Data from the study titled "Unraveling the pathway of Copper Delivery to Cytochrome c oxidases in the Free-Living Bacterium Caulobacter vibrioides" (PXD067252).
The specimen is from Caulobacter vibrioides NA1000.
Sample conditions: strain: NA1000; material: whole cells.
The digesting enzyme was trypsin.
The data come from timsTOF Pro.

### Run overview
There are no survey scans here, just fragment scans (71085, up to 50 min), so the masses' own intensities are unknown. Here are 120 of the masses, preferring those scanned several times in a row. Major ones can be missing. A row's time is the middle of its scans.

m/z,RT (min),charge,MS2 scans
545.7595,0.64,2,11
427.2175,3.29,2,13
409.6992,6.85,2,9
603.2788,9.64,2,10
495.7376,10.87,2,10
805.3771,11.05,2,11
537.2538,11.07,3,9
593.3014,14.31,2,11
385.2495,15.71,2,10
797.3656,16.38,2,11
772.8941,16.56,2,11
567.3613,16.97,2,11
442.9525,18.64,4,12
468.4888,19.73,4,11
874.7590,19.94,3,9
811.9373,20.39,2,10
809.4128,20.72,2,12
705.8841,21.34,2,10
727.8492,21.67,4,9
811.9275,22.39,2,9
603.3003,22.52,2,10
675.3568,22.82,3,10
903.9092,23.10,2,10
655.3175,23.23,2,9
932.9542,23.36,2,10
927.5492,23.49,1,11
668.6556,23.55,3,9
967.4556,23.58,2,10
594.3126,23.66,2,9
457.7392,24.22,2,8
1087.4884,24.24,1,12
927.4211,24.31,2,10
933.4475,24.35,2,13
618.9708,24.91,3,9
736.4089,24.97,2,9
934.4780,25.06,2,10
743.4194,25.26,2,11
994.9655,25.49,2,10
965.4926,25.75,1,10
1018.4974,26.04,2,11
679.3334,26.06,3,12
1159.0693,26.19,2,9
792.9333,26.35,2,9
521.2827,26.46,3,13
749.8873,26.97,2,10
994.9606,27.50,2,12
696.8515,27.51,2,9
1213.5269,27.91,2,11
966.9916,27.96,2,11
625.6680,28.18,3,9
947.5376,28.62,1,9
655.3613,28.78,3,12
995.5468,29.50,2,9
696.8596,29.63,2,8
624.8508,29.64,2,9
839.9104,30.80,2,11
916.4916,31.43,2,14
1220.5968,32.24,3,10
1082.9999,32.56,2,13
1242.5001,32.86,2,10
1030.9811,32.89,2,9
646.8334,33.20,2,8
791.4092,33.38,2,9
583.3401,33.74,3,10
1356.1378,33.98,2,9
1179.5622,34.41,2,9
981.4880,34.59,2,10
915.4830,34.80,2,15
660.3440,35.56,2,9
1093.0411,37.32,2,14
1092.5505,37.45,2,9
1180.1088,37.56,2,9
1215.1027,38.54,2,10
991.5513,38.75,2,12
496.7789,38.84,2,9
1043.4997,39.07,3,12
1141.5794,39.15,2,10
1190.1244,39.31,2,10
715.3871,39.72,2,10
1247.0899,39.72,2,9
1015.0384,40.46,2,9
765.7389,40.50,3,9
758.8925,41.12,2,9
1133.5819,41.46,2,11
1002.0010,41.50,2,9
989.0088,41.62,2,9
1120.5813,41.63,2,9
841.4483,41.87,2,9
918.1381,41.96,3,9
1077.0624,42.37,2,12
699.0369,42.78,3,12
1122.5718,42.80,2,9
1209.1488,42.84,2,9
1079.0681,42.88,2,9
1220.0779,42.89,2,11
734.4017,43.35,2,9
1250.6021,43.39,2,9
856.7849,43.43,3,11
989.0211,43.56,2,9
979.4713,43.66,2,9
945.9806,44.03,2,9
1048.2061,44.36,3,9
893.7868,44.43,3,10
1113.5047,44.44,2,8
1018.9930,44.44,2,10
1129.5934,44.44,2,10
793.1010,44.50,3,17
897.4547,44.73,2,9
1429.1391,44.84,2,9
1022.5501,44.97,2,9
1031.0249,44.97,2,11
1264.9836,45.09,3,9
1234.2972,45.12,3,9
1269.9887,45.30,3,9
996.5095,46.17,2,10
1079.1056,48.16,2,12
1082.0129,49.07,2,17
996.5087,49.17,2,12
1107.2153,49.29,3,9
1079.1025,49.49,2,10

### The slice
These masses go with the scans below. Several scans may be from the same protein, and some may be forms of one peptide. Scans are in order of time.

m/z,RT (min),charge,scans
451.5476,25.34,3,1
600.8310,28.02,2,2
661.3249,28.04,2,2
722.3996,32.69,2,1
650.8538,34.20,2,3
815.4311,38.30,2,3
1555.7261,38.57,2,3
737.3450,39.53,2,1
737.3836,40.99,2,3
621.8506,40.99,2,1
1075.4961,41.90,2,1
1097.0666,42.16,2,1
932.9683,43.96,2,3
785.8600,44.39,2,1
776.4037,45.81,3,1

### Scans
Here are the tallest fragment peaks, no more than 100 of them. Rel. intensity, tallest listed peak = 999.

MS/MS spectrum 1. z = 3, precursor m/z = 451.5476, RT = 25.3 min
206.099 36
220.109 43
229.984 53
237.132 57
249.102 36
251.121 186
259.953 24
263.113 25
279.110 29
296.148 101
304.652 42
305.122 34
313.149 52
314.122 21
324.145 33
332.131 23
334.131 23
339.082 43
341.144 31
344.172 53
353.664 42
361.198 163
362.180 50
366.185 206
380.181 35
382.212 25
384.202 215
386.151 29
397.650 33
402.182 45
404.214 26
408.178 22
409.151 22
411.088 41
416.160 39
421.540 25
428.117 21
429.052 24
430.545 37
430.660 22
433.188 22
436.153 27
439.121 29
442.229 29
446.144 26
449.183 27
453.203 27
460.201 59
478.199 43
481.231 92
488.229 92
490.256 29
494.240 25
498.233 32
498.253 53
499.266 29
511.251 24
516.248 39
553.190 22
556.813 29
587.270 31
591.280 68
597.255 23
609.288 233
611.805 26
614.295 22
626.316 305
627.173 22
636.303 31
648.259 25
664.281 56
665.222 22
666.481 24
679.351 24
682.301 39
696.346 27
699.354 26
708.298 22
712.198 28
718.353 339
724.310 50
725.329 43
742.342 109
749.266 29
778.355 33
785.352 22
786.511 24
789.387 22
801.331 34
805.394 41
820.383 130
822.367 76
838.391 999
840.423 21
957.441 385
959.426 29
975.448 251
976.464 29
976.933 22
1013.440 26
Annotated peaks: 237.132 (int(VH)) | 251.121 (a2+) | 296.148 (int(HW-CO)) | 324.145 (int(HW)) | 341.144 (int(PDQ)) | 344.172 (y2-NH3+) | 361.198 (y2+) | 384.202 (int(FVH)) | 478.199 (int(HPDQ)) | 481.231 (y3-NH3+) | 488.229 (y7++) | 498.253 (y3+) | 609.288 (y4-NH3+) | 626.316 (y4+) | 664.281 (int(PDQHW)) | 724.310 (y5-NH3+) | 820.383 (y6-H2O+) | 838.391 (y6+) | 957.441 (y7-H2O+) | 975.448 (y7+)
Top hit: MFVHPDQHWR, 99%
From: Sulfotransferase family protein (CCNA_01156, A0A0H3C5R1)

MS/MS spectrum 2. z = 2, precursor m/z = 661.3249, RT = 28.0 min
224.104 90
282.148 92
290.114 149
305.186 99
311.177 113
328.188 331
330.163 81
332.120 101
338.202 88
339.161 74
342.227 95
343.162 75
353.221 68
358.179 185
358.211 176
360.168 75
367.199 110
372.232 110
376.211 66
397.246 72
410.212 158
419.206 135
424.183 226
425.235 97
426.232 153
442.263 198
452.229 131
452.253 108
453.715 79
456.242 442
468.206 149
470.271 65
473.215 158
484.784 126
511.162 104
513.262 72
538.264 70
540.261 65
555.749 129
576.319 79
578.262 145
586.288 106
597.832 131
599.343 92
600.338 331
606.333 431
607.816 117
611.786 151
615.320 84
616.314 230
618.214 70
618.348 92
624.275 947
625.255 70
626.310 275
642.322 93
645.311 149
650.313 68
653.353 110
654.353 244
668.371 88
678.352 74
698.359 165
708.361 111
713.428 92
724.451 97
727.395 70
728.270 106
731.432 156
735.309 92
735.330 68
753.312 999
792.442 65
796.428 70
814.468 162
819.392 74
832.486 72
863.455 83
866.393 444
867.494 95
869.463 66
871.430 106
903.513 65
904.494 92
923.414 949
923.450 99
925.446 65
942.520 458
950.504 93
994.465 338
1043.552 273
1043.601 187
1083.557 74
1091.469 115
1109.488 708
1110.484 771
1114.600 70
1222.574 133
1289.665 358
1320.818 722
Annotated peaks: 328.188 (b3+) | 452.229 (y3+) | 456.242 (b5+) | 611.786 (y11++) | 624.275 (y5+) | 698.359 (b7+) | 735.309 (y6-H2O+) | 753.312 (y6+) | 866.393 (y7+) | 923.414 (y8+) | 994.465 (y9+) | 1091.469 (y10-H2O+) | 1109.488 (y10+) | 1110.484 (y10+ isotope) | 1222.574 (y11+)
Top hit: VLDAGLEGDNYR, 99%
From: PepSY peptidase propeptide domain protein (CCNA_02855, A0A0H3CBP7)

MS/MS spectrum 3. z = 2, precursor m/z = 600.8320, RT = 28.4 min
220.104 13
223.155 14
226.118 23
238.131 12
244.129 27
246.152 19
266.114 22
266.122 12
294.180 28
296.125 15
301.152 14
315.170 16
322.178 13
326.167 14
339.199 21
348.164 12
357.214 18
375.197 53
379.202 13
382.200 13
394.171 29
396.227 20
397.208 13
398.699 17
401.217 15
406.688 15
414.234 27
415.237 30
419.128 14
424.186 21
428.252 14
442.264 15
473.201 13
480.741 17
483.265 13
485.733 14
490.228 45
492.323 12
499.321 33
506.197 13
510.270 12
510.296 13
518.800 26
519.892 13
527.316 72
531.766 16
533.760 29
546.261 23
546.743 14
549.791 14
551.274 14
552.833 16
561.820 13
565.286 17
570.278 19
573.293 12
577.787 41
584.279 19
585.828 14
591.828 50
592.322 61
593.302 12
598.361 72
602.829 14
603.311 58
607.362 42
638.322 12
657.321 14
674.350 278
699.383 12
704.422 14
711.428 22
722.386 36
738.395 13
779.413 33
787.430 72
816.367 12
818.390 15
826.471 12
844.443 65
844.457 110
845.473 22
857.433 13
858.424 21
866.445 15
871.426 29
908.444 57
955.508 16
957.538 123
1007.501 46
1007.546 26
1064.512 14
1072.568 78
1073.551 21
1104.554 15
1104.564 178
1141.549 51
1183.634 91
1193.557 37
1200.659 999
Annotated peaks: 226.118 (b2-H2O+) | 244.129 (b2+) | 246.152 (y2+) | 339.199 (b3-H2O+) | 357.214 (b3+) | 375.197 (y3+) | 396.227 (b4-H2O+) | 397.208 (b4-NH3+) | 414.234 (b4+) | 473.201 (y4-NH3+) | 490.228 (y4+) | 499.321 (a5+) | 510.296 (b5-NH3+) | 527.316 (b5+) | 591.828 (parent-H2O++) | 592.322 (parent-NH3++) | 598.361 (b6+) | 603.311 (y5+) | 657.321 (y6-NH3+) | 674.350 (y6+) | 787.430 (y7+) | 826.471 (b8+) | 844.457 (y8+) | 955.508 (b9+) | 957.538 (y9+) | 1072.568 (y10+) | 1200.659 (parent+)
Top hit: KDLGIALDEAR, 99%
From: 3-hydroxyisobutyrate dehydrogenase (CCNA_01645, A0A0H3C9X7)

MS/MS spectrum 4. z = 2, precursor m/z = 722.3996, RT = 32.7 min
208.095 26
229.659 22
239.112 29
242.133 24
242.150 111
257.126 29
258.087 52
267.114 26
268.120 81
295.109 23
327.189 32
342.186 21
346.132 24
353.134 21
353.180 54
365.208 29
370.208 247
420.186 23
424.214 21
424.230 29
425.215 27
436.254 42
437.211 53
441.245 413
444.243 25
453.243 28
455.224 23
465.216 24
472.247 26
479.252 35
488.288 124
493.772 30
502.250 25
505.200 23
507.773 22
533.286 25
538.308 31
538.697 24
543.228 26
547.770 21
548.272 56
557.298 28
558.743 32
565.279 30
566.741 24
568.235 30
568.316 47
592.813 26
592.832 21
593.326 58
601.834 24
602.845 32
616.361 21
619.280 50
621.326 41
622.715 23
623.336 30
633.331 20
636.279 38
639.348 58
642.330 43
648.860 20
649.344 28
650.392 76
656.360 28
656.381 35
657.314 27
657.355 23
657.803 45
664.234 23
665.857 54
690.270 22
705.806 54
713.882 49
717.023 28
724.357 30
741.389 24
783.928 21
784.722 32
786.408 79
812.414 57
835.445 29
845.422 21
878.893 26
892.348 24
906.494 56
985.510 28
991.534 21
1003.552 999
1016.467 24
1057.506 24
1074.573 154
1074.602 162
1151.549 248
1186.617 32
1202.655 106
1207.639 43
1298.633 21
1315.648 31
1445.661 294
Annotated peaks: 242.150 (b2+) | 257.126 (int(QQ)) | 353.180 (b3-NH3+) | 370.208 (b3+) | 424.214 (b4-NH3+) | 425.215 (int(QQAP)) | 436.254 (y4+) | 441.245 (b4+) | 455.224 (int(PANAT)) | 493.772 (y10-NH3++) | 538.308 (b5+) | 592.832 (y12-H2O++) | 593.326 (y12-NH3++) | 601.834 (y12++) | 650.392 (y6+) | 657.355 (y13-NH3++) | 665.857 (y13++) | 713.882 (parent-NH3++) | 906.494 (y9+) | 991.534 (b10-NH3+) | 1003.552 (y10+) | 1074.602 (y11+) | 1202.655 (y12+)
Top hit: LQQAPANATLAFAK, 99%
From: Cyclopropane fatty acid synthase-like protein (CCNA_02684, A0A0H3CCT6)

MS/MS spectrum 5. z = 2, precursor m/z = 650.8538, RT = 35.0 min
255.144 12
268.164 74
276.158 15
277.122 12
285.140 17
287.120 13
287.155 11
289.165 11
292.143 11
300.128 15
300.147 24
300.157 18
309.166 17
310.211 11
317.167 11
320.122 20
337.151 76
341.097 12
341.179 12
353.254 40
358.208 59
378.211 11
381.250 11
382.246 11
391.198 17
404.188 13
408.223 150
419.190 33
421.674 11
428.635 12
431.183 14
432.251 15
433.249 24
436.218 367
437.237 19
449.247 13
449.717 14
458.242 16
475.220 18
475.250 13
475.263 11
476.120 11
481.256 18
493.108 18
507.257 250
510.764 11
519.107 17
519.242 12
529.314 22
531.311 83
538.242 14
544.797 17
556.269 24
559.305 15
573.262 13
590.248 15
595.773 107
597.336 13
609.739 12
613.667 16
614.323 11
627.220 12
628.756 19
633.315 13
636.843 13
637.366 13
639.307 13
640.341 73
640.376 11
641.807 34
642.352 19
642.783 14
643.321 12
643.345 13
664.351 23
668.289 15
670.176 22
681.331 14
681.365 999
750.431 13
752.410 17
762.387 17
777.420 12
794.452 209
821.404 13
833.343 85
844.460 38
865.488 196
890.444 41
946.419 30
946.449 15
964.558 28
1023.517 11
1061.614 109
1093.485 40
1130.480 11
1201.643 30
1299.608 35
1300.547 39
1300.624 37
Annotated peaks: no assignments
Top hit: unidentified

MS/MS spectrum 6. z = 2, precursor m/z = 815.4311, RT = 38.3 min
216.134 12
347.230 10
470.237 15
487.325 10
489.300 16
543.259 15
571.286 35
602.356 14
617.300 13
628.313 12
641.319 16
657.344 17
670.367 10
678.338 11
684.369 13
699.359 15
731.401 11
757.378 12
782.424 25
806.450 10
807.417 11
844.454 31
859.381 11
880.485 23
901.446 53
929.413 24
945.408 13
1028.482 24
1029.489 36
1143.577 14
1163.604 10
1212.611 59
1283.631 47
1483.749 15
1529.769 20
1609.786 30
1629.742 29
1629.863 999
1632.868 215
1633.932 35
Annotated peaks: 216.134 (y2-H2O+) | 347.230 (y3+) | 489.300 (y5+) | 571.286 (b10++) | 699.359 (b6+) | 929.413 (b8+) | 1028.482 (b9+) | 1212.611 (b11+) | 1283.631 (b12+) | 1483.749 (b14+) | 1629.863 (parent+)
Top hit: RAC[+57.0215]LPTDDVLAAISK, 90%
From: 3-hydroxyisobutyrate dehydrogenase (CCNA_01645, A0A0H3C9X7)

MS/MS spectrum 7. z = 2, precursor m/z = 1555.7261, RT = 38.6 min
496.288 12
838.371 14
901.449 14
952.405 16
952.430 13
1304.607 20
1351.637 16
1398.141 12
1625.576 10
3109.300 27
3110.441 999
Annotated peaks: 838.371 (y7+) | 901.449 (b10+) | 952.405 (y9+) | 3110.441 (parent+)
Top hit: AFVDAPVSGGQAGAESGQLTIMAGGDQAAYDR, 60%
From: 3-hydroxyisobutyrate dehydrogenase (CCNA_01645, A0A0H3C9X7), if the peptide is right

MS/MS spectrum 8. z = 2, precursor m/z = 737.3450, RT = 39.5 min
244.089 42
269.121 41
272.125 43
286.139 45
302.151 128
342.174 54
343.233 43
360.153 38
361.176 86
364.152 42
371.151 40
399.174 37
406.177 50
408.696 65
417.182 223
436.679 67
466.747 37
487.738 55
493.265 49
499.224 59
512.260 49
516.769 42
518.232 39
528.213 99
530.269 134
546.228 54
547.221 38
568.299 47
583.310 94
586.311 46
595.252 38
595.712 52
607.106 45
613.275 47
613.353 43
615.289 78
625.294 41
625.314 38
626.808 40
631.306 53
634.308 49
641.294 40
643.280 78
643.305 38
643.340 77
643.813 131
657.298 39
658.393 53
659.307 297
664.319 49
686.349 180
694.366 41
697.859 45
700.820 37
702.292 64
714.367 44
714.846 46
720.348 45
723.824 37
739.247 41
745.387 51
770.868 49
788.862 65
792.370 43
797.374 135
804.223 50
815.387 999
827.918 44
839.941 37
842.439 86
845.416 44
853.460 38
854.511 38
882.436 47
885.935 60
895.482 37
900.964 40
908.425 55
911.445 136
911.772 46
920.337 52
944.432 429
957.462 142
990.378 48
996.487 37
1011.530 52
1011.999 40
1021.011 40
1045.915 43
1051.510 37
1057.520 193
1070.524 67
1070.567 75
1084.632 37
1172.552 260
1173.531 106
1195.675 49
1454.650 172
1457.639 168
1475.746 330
Annotated peaks: 302.151 (b3+) | 361.176 (y3+) | 399.174 (b4-H2O+) | 417.182 (b4+) | 512.260 (b5-H2O+) | 530.269 (b5+) | 634.308 (y11-H2O++) | 641.294 (b6-H2O+) | 643.305 (y11++) | 659.307 (b6+) | 797.374 (y7-H2O+) | 815.387 (y7+) | 944.432 (y8+) | 1057.520 (y9+) | 1172.552 (y10+)
Top hit: GMLDLEPLEDGER, 99%
From: 3-hydroxyacyl CoA dehydrogenase (CCNA_00123, A0A0H3C4J0)

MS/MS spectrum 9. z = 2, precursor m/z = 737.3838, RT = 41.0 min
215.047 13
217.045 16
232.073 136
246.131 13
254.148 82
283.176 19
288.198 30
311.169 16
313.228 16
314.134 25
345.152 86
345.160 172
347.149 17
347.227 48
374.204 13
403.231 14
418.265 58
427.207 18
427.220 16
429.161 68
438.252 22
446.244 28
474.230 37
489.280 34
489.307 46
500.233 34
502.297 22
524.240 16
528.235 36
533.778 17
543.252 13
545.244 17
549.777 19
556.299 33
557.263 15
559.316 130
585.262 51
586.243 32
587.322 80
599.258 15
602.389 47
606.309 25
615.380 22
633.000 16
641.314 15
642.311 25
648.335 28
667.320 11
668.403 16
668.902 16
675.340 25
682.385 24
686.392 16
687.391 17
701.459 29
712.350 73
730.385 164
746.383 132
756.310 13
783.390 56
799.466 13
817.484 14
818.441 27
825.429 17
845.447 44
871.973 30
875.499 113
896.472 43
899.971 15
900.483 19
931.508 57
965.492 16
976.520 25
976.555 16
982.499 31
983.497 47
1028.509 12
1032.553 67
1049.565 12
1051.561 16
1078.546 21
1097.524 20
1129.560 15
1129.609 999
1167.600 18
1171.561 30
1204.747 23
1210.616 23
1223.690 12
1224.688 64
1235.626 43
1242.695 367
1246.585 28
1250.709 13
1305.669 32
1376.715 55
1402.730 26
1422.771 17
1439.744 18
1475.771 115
Relative to scan 6, the neutral mass is about 156.09 Da lighter. The peaks in common include that scan's y3+ and y5+. Moved by the same mass: scan 6's b6+ to 543.252 (b5+ here).
Annotated peaks: 232.073 (b2+) | 314.134 (int(PTD)) | 345.160 (b3+) | 347.227 (y3+) | 418.265 (y4+) | 427.220 (int(LPTD)) | 429.161 (int(PTDD)) | 489.307 (y5+) | 543.252 (b5+) | 556.299 (y11-H2O++) | 602.389 (y6+) | 641.314 (int(PTDDVL)) | 701.459 (y7+) | 799.466 (y8-NH3+) | 931.508 (y9+) | 1032.553 (y10+) | 1129.609 (y11+) | 1224.688 (y12-H2O+) | 1242.695 (y12+) | 1402.730 (y13+)
Top hit: AC[+57.0215]LPTDDVLAAISK, 99%
From: 3-hydroxyisobutyrate dehydrogenase (CCNA_01645, A0A0H3C9X7)
Probable second peptide in the scan: ALKPGGVYLVLDHVADAGSGLR [z=3] - 489.280 (y5+) | 675.340 (y7+) | 746.383 (y8+) | 845.447 (y9+) | 1210.616 (y12+) | 1422.771 (y14+)

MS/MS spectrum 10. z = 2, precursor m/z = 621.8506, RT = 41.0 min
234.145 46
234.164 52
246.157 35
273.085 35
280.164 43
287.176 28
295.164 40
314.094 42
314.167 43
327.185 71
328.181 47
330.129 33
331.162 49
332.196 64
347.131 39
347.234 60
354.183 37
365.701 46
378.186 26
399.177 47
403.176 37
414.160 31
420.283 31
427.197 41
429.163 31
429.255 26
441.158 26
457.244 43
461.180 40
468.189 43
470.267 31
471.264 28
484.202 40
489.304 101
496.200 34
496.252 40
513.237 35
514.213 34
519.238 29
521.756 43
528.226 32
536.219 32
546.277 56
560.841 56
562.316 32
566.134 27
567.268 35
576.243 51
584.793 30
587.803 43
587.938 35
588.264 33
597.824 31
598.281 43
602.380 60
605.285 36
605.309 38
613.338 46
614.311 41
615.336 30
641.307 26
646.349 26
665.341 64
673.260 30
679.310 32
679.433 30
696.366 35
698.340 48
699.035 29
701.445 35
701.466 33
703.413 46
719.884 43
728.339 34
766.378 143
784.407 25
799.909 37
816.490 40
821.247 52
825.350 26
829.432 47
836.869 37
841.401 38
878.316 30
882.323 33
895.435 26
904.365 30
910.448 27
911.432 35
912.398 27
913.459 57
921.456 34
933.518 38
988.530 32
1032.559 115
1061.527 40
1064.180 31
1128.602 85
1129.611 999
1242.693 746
Against scan 9, the neutral mass is about 231.07 Da lighter. The peaks in common include that scan's y3+, y5+, y6+, y7+, y10+ and y11+.
Annotated peaks: 234.145 (y2+) | 330.129 (int(DDV)) | 347.234 (y3+) | 429.163 (int(PTDD)) | 489.304 (y5+) | 602.380 (y6+) | 613.338 (parent-NH3++) | 641.307 (b6+) | 701.466 (y7+) | 816.490 (y8+) | 1032.559 (y10+) | 1129.611 (y11+) | 1242.693 (parent+)
Top hit: LPTDDVLAAISK, 99%
From: 3-hydroxyisobutyrate dehydrogenase (CCNA_01645, A0A0H3C9X7)

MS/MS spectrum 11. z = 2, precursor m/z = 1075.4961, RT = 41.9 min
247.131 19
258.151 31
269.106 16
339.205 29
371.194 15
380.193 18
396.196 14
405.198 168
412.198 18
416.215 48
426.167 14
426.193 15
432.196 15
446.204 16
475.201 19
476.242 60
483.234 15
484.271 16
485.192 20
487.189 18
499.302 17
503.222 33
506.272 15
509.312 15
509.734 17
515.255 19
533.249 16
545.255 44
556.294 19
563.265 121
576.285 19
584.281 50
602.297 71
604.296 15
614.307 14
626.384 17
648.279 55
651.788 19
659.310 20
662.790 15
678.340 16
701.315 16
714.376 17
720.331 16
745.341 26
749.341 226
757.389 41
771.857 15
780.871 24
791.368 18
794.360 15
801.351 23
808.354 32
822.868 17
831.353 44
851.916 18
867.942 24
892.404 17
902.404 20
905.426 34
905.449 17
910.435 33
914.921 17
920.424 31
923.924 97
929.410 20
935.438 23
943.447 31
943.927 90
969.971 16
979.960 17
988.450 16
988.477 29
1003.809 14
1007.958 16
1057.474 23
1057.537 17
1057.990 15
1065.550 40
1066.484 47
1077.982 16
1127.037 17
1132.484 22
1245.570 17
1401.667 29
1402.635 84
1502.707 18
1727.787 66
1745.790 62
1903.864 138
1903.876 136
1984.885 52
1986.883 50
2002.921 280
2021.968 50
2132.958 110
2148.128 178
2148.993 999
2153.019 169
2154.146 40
Annotated peaks: 247.131 (y2+) | 405.198 (y4+) | 432.196 (b3+) | 446.204 (int(WSAT)) | 476.242 (y5+) | 533.249 (b4+) | 545.255 (y6-H2O+) | 563.265 (y6+) | 648.279 (b5+) | 651.788 (b12++) | 701.315 (b13++) | 745.341 (b6+) | 749.341 (y7+) | 794.360 (b14++) | 905.426 (y9+) | 914.921 (b17-H2O++) | 923.924 (b17++) | 943.447 (b18-H2O++) | 943.927 (b18-NH3++) | 1066.484 (parent-H2O++) | 1132.484 (b10+) | 1245.570 (b11+) | 1401.667 (b13+) | 1502.707 (y15+) | 1727.787 (b16-H2O+) | 1745.790 (b16+) | 1903.864 (b18+) | 1984.885 (b19-H2O+) | 2002.921 (b19+)
Top hit: FHFTDPSGNELGVWSATGVE, 99%
From: SOS-regulated glyoxalase family protein (mmcA, A0A0H3CDK1)

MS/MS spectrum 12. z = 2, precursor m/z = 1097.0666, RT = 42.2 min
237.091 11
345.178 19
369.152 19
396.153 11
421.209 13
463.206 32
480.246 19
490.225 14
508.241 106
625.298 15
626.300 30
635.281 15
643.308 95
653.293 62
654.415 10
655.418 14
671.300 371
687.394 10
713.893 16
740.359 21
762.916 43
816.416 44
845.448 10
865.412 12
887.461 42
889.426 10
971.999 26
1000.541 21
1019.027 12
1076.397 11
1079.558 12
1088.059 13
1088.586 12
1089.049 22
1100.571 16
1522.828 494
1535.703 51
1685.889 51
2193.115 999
Annotated peaks: 345.178 (int(SSGL)) | 421.209 (int(SGLY)) | 480.246 (a5+) | 490.225 (b5-H2O+) | 508.241 (b5+) | 643.308 (a6+) | 653.293 (b6-H2O+) | 671.300 (b6+) | 816.416 (y8+) | 865.412 (b8+) | 887.461 (y9+) | 1000.541 (y10+) | 1088.059 (parent-H2O++) | 1522.828 (y16+) | 1685.889 (y17+) | 2193.115 (parent+)
Top hit: YSSGLYPPGAVTLAEGEAAALR, 90%
From: Cyclopropane fatty acid synthase-like protein (CCNA_02684, A0A0H3CCT6)

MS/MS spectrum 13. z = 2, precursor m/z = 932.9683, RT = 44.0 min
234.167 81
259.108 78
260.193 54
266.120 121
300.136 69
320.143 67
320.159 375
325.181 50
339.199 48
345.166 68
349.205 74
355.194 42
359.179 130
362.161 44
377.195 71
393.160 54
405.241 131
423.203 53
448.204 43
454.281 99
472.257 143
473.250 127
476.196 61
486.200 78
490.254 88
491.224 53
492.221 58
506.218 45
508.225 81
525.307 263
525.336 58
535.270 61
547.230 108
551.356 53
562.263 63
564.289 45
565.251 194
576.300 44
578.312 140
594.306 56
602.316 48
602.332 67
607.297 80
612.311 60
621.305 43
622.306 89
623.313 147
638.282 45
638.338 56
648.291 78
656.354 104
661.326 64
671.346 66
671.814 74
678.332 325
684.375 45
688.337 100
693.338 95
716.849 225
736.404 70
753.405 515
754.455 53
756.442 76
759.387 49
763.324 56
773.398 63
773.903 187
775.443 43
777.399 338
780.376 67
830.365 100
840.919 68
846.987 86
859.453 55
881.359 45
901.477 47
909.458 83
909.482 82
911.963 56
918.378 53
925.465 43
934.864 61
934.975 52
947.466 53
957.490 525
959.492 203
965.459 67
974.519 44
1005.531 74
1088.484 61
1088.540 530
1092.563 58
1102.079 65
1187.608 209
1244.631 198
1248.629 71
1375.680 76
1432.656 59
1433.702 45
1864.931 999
Annotated peaks: 260.193 (y2+) | 300.136 (int(PMA)) | 320.159 (b3+) | 454.281 (y4+) | 472.257 (b5-H2O+) | 525.307 (y5+) | 594.306 (y11++) | 621.305 (b6+) | 656.354 (y6+) | 678.332 (b7+) | 688.337 (y13++) | 716.849 (y14++) | 753.405 (y7+) | 759.387 (b8-H2O+) | 773.398 (y15++) | 777.399 (b8+) | 947.466 (b10-H2O+) | 957.490 (y9+) | 965.459 (b10+) | 1088.540 (y10+) | 1187.608 (y11+) | 1244.631 (y12+) | 1375.680 (y13+) | 1864.931 (parent+)
Top hit: TAFIGMGVMGFPMAGHLK, 99%
From: 3-hydroxyisobutyrate dehydrogenase (CCNA_01645, A0A0H3C9X7)

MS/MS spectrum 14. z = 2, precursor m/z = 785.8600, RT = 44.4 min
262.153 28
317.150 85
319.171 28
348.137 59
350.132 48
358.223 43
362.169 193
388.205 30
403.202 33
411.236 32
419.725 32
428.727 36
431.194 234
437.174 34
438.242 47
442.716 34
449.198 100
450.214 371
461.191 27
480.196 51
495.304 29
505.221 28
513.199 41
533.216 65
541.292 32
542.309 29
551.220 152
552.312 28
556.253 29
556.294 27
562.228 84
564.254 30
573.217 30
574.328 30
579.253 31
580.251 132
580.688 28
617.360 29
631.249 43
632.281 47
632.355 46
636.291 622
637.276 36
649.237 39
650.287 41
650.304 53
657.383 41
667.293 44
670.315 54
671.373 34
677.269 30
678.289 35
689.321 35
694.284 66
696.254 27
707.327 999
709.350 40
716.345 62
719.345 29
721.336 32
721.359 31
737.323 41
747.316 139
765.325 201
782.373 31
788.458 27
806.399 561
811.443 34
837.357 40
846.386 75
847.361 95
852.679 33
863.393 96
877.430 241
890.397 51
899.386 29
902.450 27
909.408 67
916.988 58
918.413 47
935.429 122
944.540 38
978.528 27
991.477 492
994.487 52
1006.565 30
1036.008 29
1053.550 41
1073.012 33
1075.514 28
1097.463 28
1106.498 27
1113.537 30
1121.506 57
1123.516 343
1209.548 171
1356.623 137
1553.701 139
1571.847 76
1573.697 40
Annotated peaks: 262.153 (y2+) | 319.171 (y3+) | 362.169 (b3+) | 431.194 (b4-H2O+) | 449.198 (b4+) | 450.214 (y4+) | 562.228 (b5-H2O+) | 580.251 (b5+) | 636.291 (y5+) | 677.269 (b6-NH3+) | 689.321 (y6-H2O+) | 694.284 (b6+) | 707.327 (y6+) | 719.345 (y13-H2O++) | 737.323 (a7+) | 747.316 (b7-H2O+) | 765.325 (b7+) | 806.399 (y7+) | 846.386 (b8-H2O+) | 847.361 (b8-NH3+) | 877.430 (y8+) | 918.413 (b9-NH3+) | 935.429 (b9+) | 991.477 (y9+) | 1121.506 (b10+) | 1209.548 (y11+) | 1356.623 (y12+)
Top hit: DVFSMNAVAWMGSR, 99%
From: Sulfotransferase family protein (CCNA_01156, A0A0H3C5R1)

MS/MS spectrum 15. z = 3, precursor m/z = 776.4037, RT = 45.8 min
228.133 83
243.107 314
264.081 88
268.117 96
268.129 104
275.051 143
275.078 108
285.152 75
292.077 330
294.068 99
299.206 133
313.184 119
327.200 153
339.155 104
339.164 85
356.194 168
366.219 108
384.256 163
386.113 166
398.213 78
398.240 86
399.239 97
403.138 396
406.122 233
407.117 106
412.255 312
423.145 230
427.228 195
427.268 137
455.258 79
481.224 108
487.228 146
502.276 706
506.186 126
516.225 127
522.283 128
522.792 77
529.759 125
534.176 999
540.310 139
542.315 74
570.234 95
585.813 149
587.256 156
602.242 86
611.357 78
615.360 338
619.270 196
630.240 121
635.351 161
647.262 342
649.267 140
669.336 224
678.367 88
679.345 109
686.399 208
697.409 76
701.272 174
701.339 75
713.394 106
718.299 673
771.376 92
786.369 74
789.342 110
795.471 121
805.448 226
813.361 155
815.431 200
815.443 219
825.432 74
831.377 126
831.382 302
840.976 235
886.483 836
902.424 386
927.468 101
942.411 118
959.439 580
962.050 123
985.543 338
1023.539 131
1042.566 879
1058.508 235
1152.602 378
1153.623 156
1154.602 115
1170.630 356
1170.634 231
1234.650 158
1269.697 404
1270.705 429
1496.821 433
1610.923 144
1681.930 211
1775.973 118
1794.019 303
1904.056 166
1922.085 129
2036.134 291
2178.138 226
Annotated peaks: 228.133 (int(VQ)) | 243.107 (int(NQ)) | 264.081 (a2+) | 275.078 (int(C[+57.0215]N)) | 292.077 (b2+) | 313.184 (int(QIA)) | 327.200 (int(VVQ)) | 356.194 (int(NQI)) | 403.138 (int(C[+57.0215]NQ)) | 406.122 (b3+) | 427.228 (int(NQIA)) | 502.276 (y4+) | 506.186 (a4+) | 516.225 (int(C[+57.0215]NQI)) | 534.176 (b4+) | 585.813 (y11++) | 615.360 (y5+) | 619.270 (a5+) | 630.240 (b5-NH3+) | 635.351 (y12++) | 647.262 (b5+) | 686.399 (y6+) | 701.272 (b6-NH3+) | 713.394 (y14++) | 718.299 (b6+) | 805.448 (y16++) | 813.361 (b7-H2O+) | 815.443 (y7+) | 831.382 (b7+) | 840.976 (y17++) | 886.483 (y8+) | 902.424 (b8+) | 942.411 (b9-NH3+) | 959.439 (b9+) | 985.543 (y9+) | 1042.566 (y10+) | 1058.508 (b10+) | 1152.602 (y11-H2O+) | 1170.630 (y11+) | 1269.697 (y12+) | 1270.705 (y12+ isotope) | 1496.821 (y15+) | 1794.019 (y18+) | 1904.056 (y19-H2O+) | 1922.085 (y19+) | 2036.134 (y20+) | 2178.138 (y21-H2O+)
Top hit: MC[+57.0215]NQIAIAGVVQGVAEALHFAK, 99%
From: 3-hydroxyisobutyrate dehydrogenase (CCNA_01645, A0A0H3C9X7)

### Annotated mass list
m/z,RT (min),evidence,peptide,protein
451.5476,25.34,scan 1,MFVHPDQHWR,Sulfotransferase family protein (A0A0H3C5R1)
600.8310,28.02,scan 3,KDLGIALDEAR,3-hydroxyisobutyrate dehydrogenase (A0A0H3C9X7)
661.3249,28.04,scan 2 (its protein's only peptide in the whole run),VLDAGLEGDNYR,PepSY peptidase propeptide domain protein (A0A0H3CBP7) (rests on one peptide)
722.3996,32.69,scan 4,LQQAPANATLAFAK,Cyclopropane fatty acid synthase-like protein (A0A0H3CCT6)
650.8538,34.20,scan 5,no label,-
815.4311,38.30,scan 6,RAC[+57.0215]LPTDDVLAAISK,3-hydroxyisobutyrate dehydrogenase (A0A0H3C9X7)
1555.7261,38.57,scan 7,AFVDAPVSGGQAGAESGQLTIMAGGDQAAYDR (uncertain),"3-hydroxyisobutyrate dehydrogenase (A0A0H3C9X7), if the peptide is right"
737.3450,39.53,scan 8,GMLDLEPLEDGER,3-hydroxyacyl CoA dehydrogenase (A0A0H3C4J0)
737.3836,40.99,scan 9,AC[+57.0215]LPTDDVLAAISK,3-hydroxyisobutyrate dehydrogenase (A0A0H3C9X7)
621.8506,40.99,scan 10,LPTDDVLAAISK,3-hydroxyisobutyrate dehydrogenase (A0A0H3C9X7)
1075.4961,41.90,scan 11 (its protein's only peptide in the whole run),FHFTDPSGNELGVWSATGVE,mmcA (rests on one peptide)
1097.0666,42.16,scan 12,YSSGLYPPGAVTLAEGEAAALR,Cyclopropane fatty acid synthase-like protein (A0A0H3CCT6)
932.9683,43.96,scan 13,TAFIGMGVMGFPMAGHLK,3-hydroxyisobutyrate dehydrogenase (A0A0H3C9X7)
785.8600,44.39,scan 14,DVFSMNAVAWMGSR,Sulfotransferase family protein (A0A0H3C5R1)
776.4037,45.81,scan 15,MC[+57.0215]NQIAIAGVVQGVAEALHFAK,3-hydroxyisobutyrate dehydrogenase (A0A0H3C9X7)

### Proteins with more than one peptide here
- Scans 1 and 14: 2 peptides of Sulfotransferase family protein (CCNA_01156, A0A0H3C5R1). These scans cover residues 47-56 and 156-169 of its 261 residues.
- Scans 3, 6, 9, 10, 13 and 15: 6 peptides of 3-hydroxyisobutyrate dehydrogenase (CCNA_01645, A0A0H3C9X7). These scans cover residues 3-20, 169-205 and 236-246 of its 286 residues. Scan 7 may belong here too.
- Scans 4 and 12: 2 peptides of Cyclopropane fatty acid synthase-like protein (CCNA_02684, A0A0H3CCT6). These scans cover residues 36-49 and 85-106 of its 347 residues.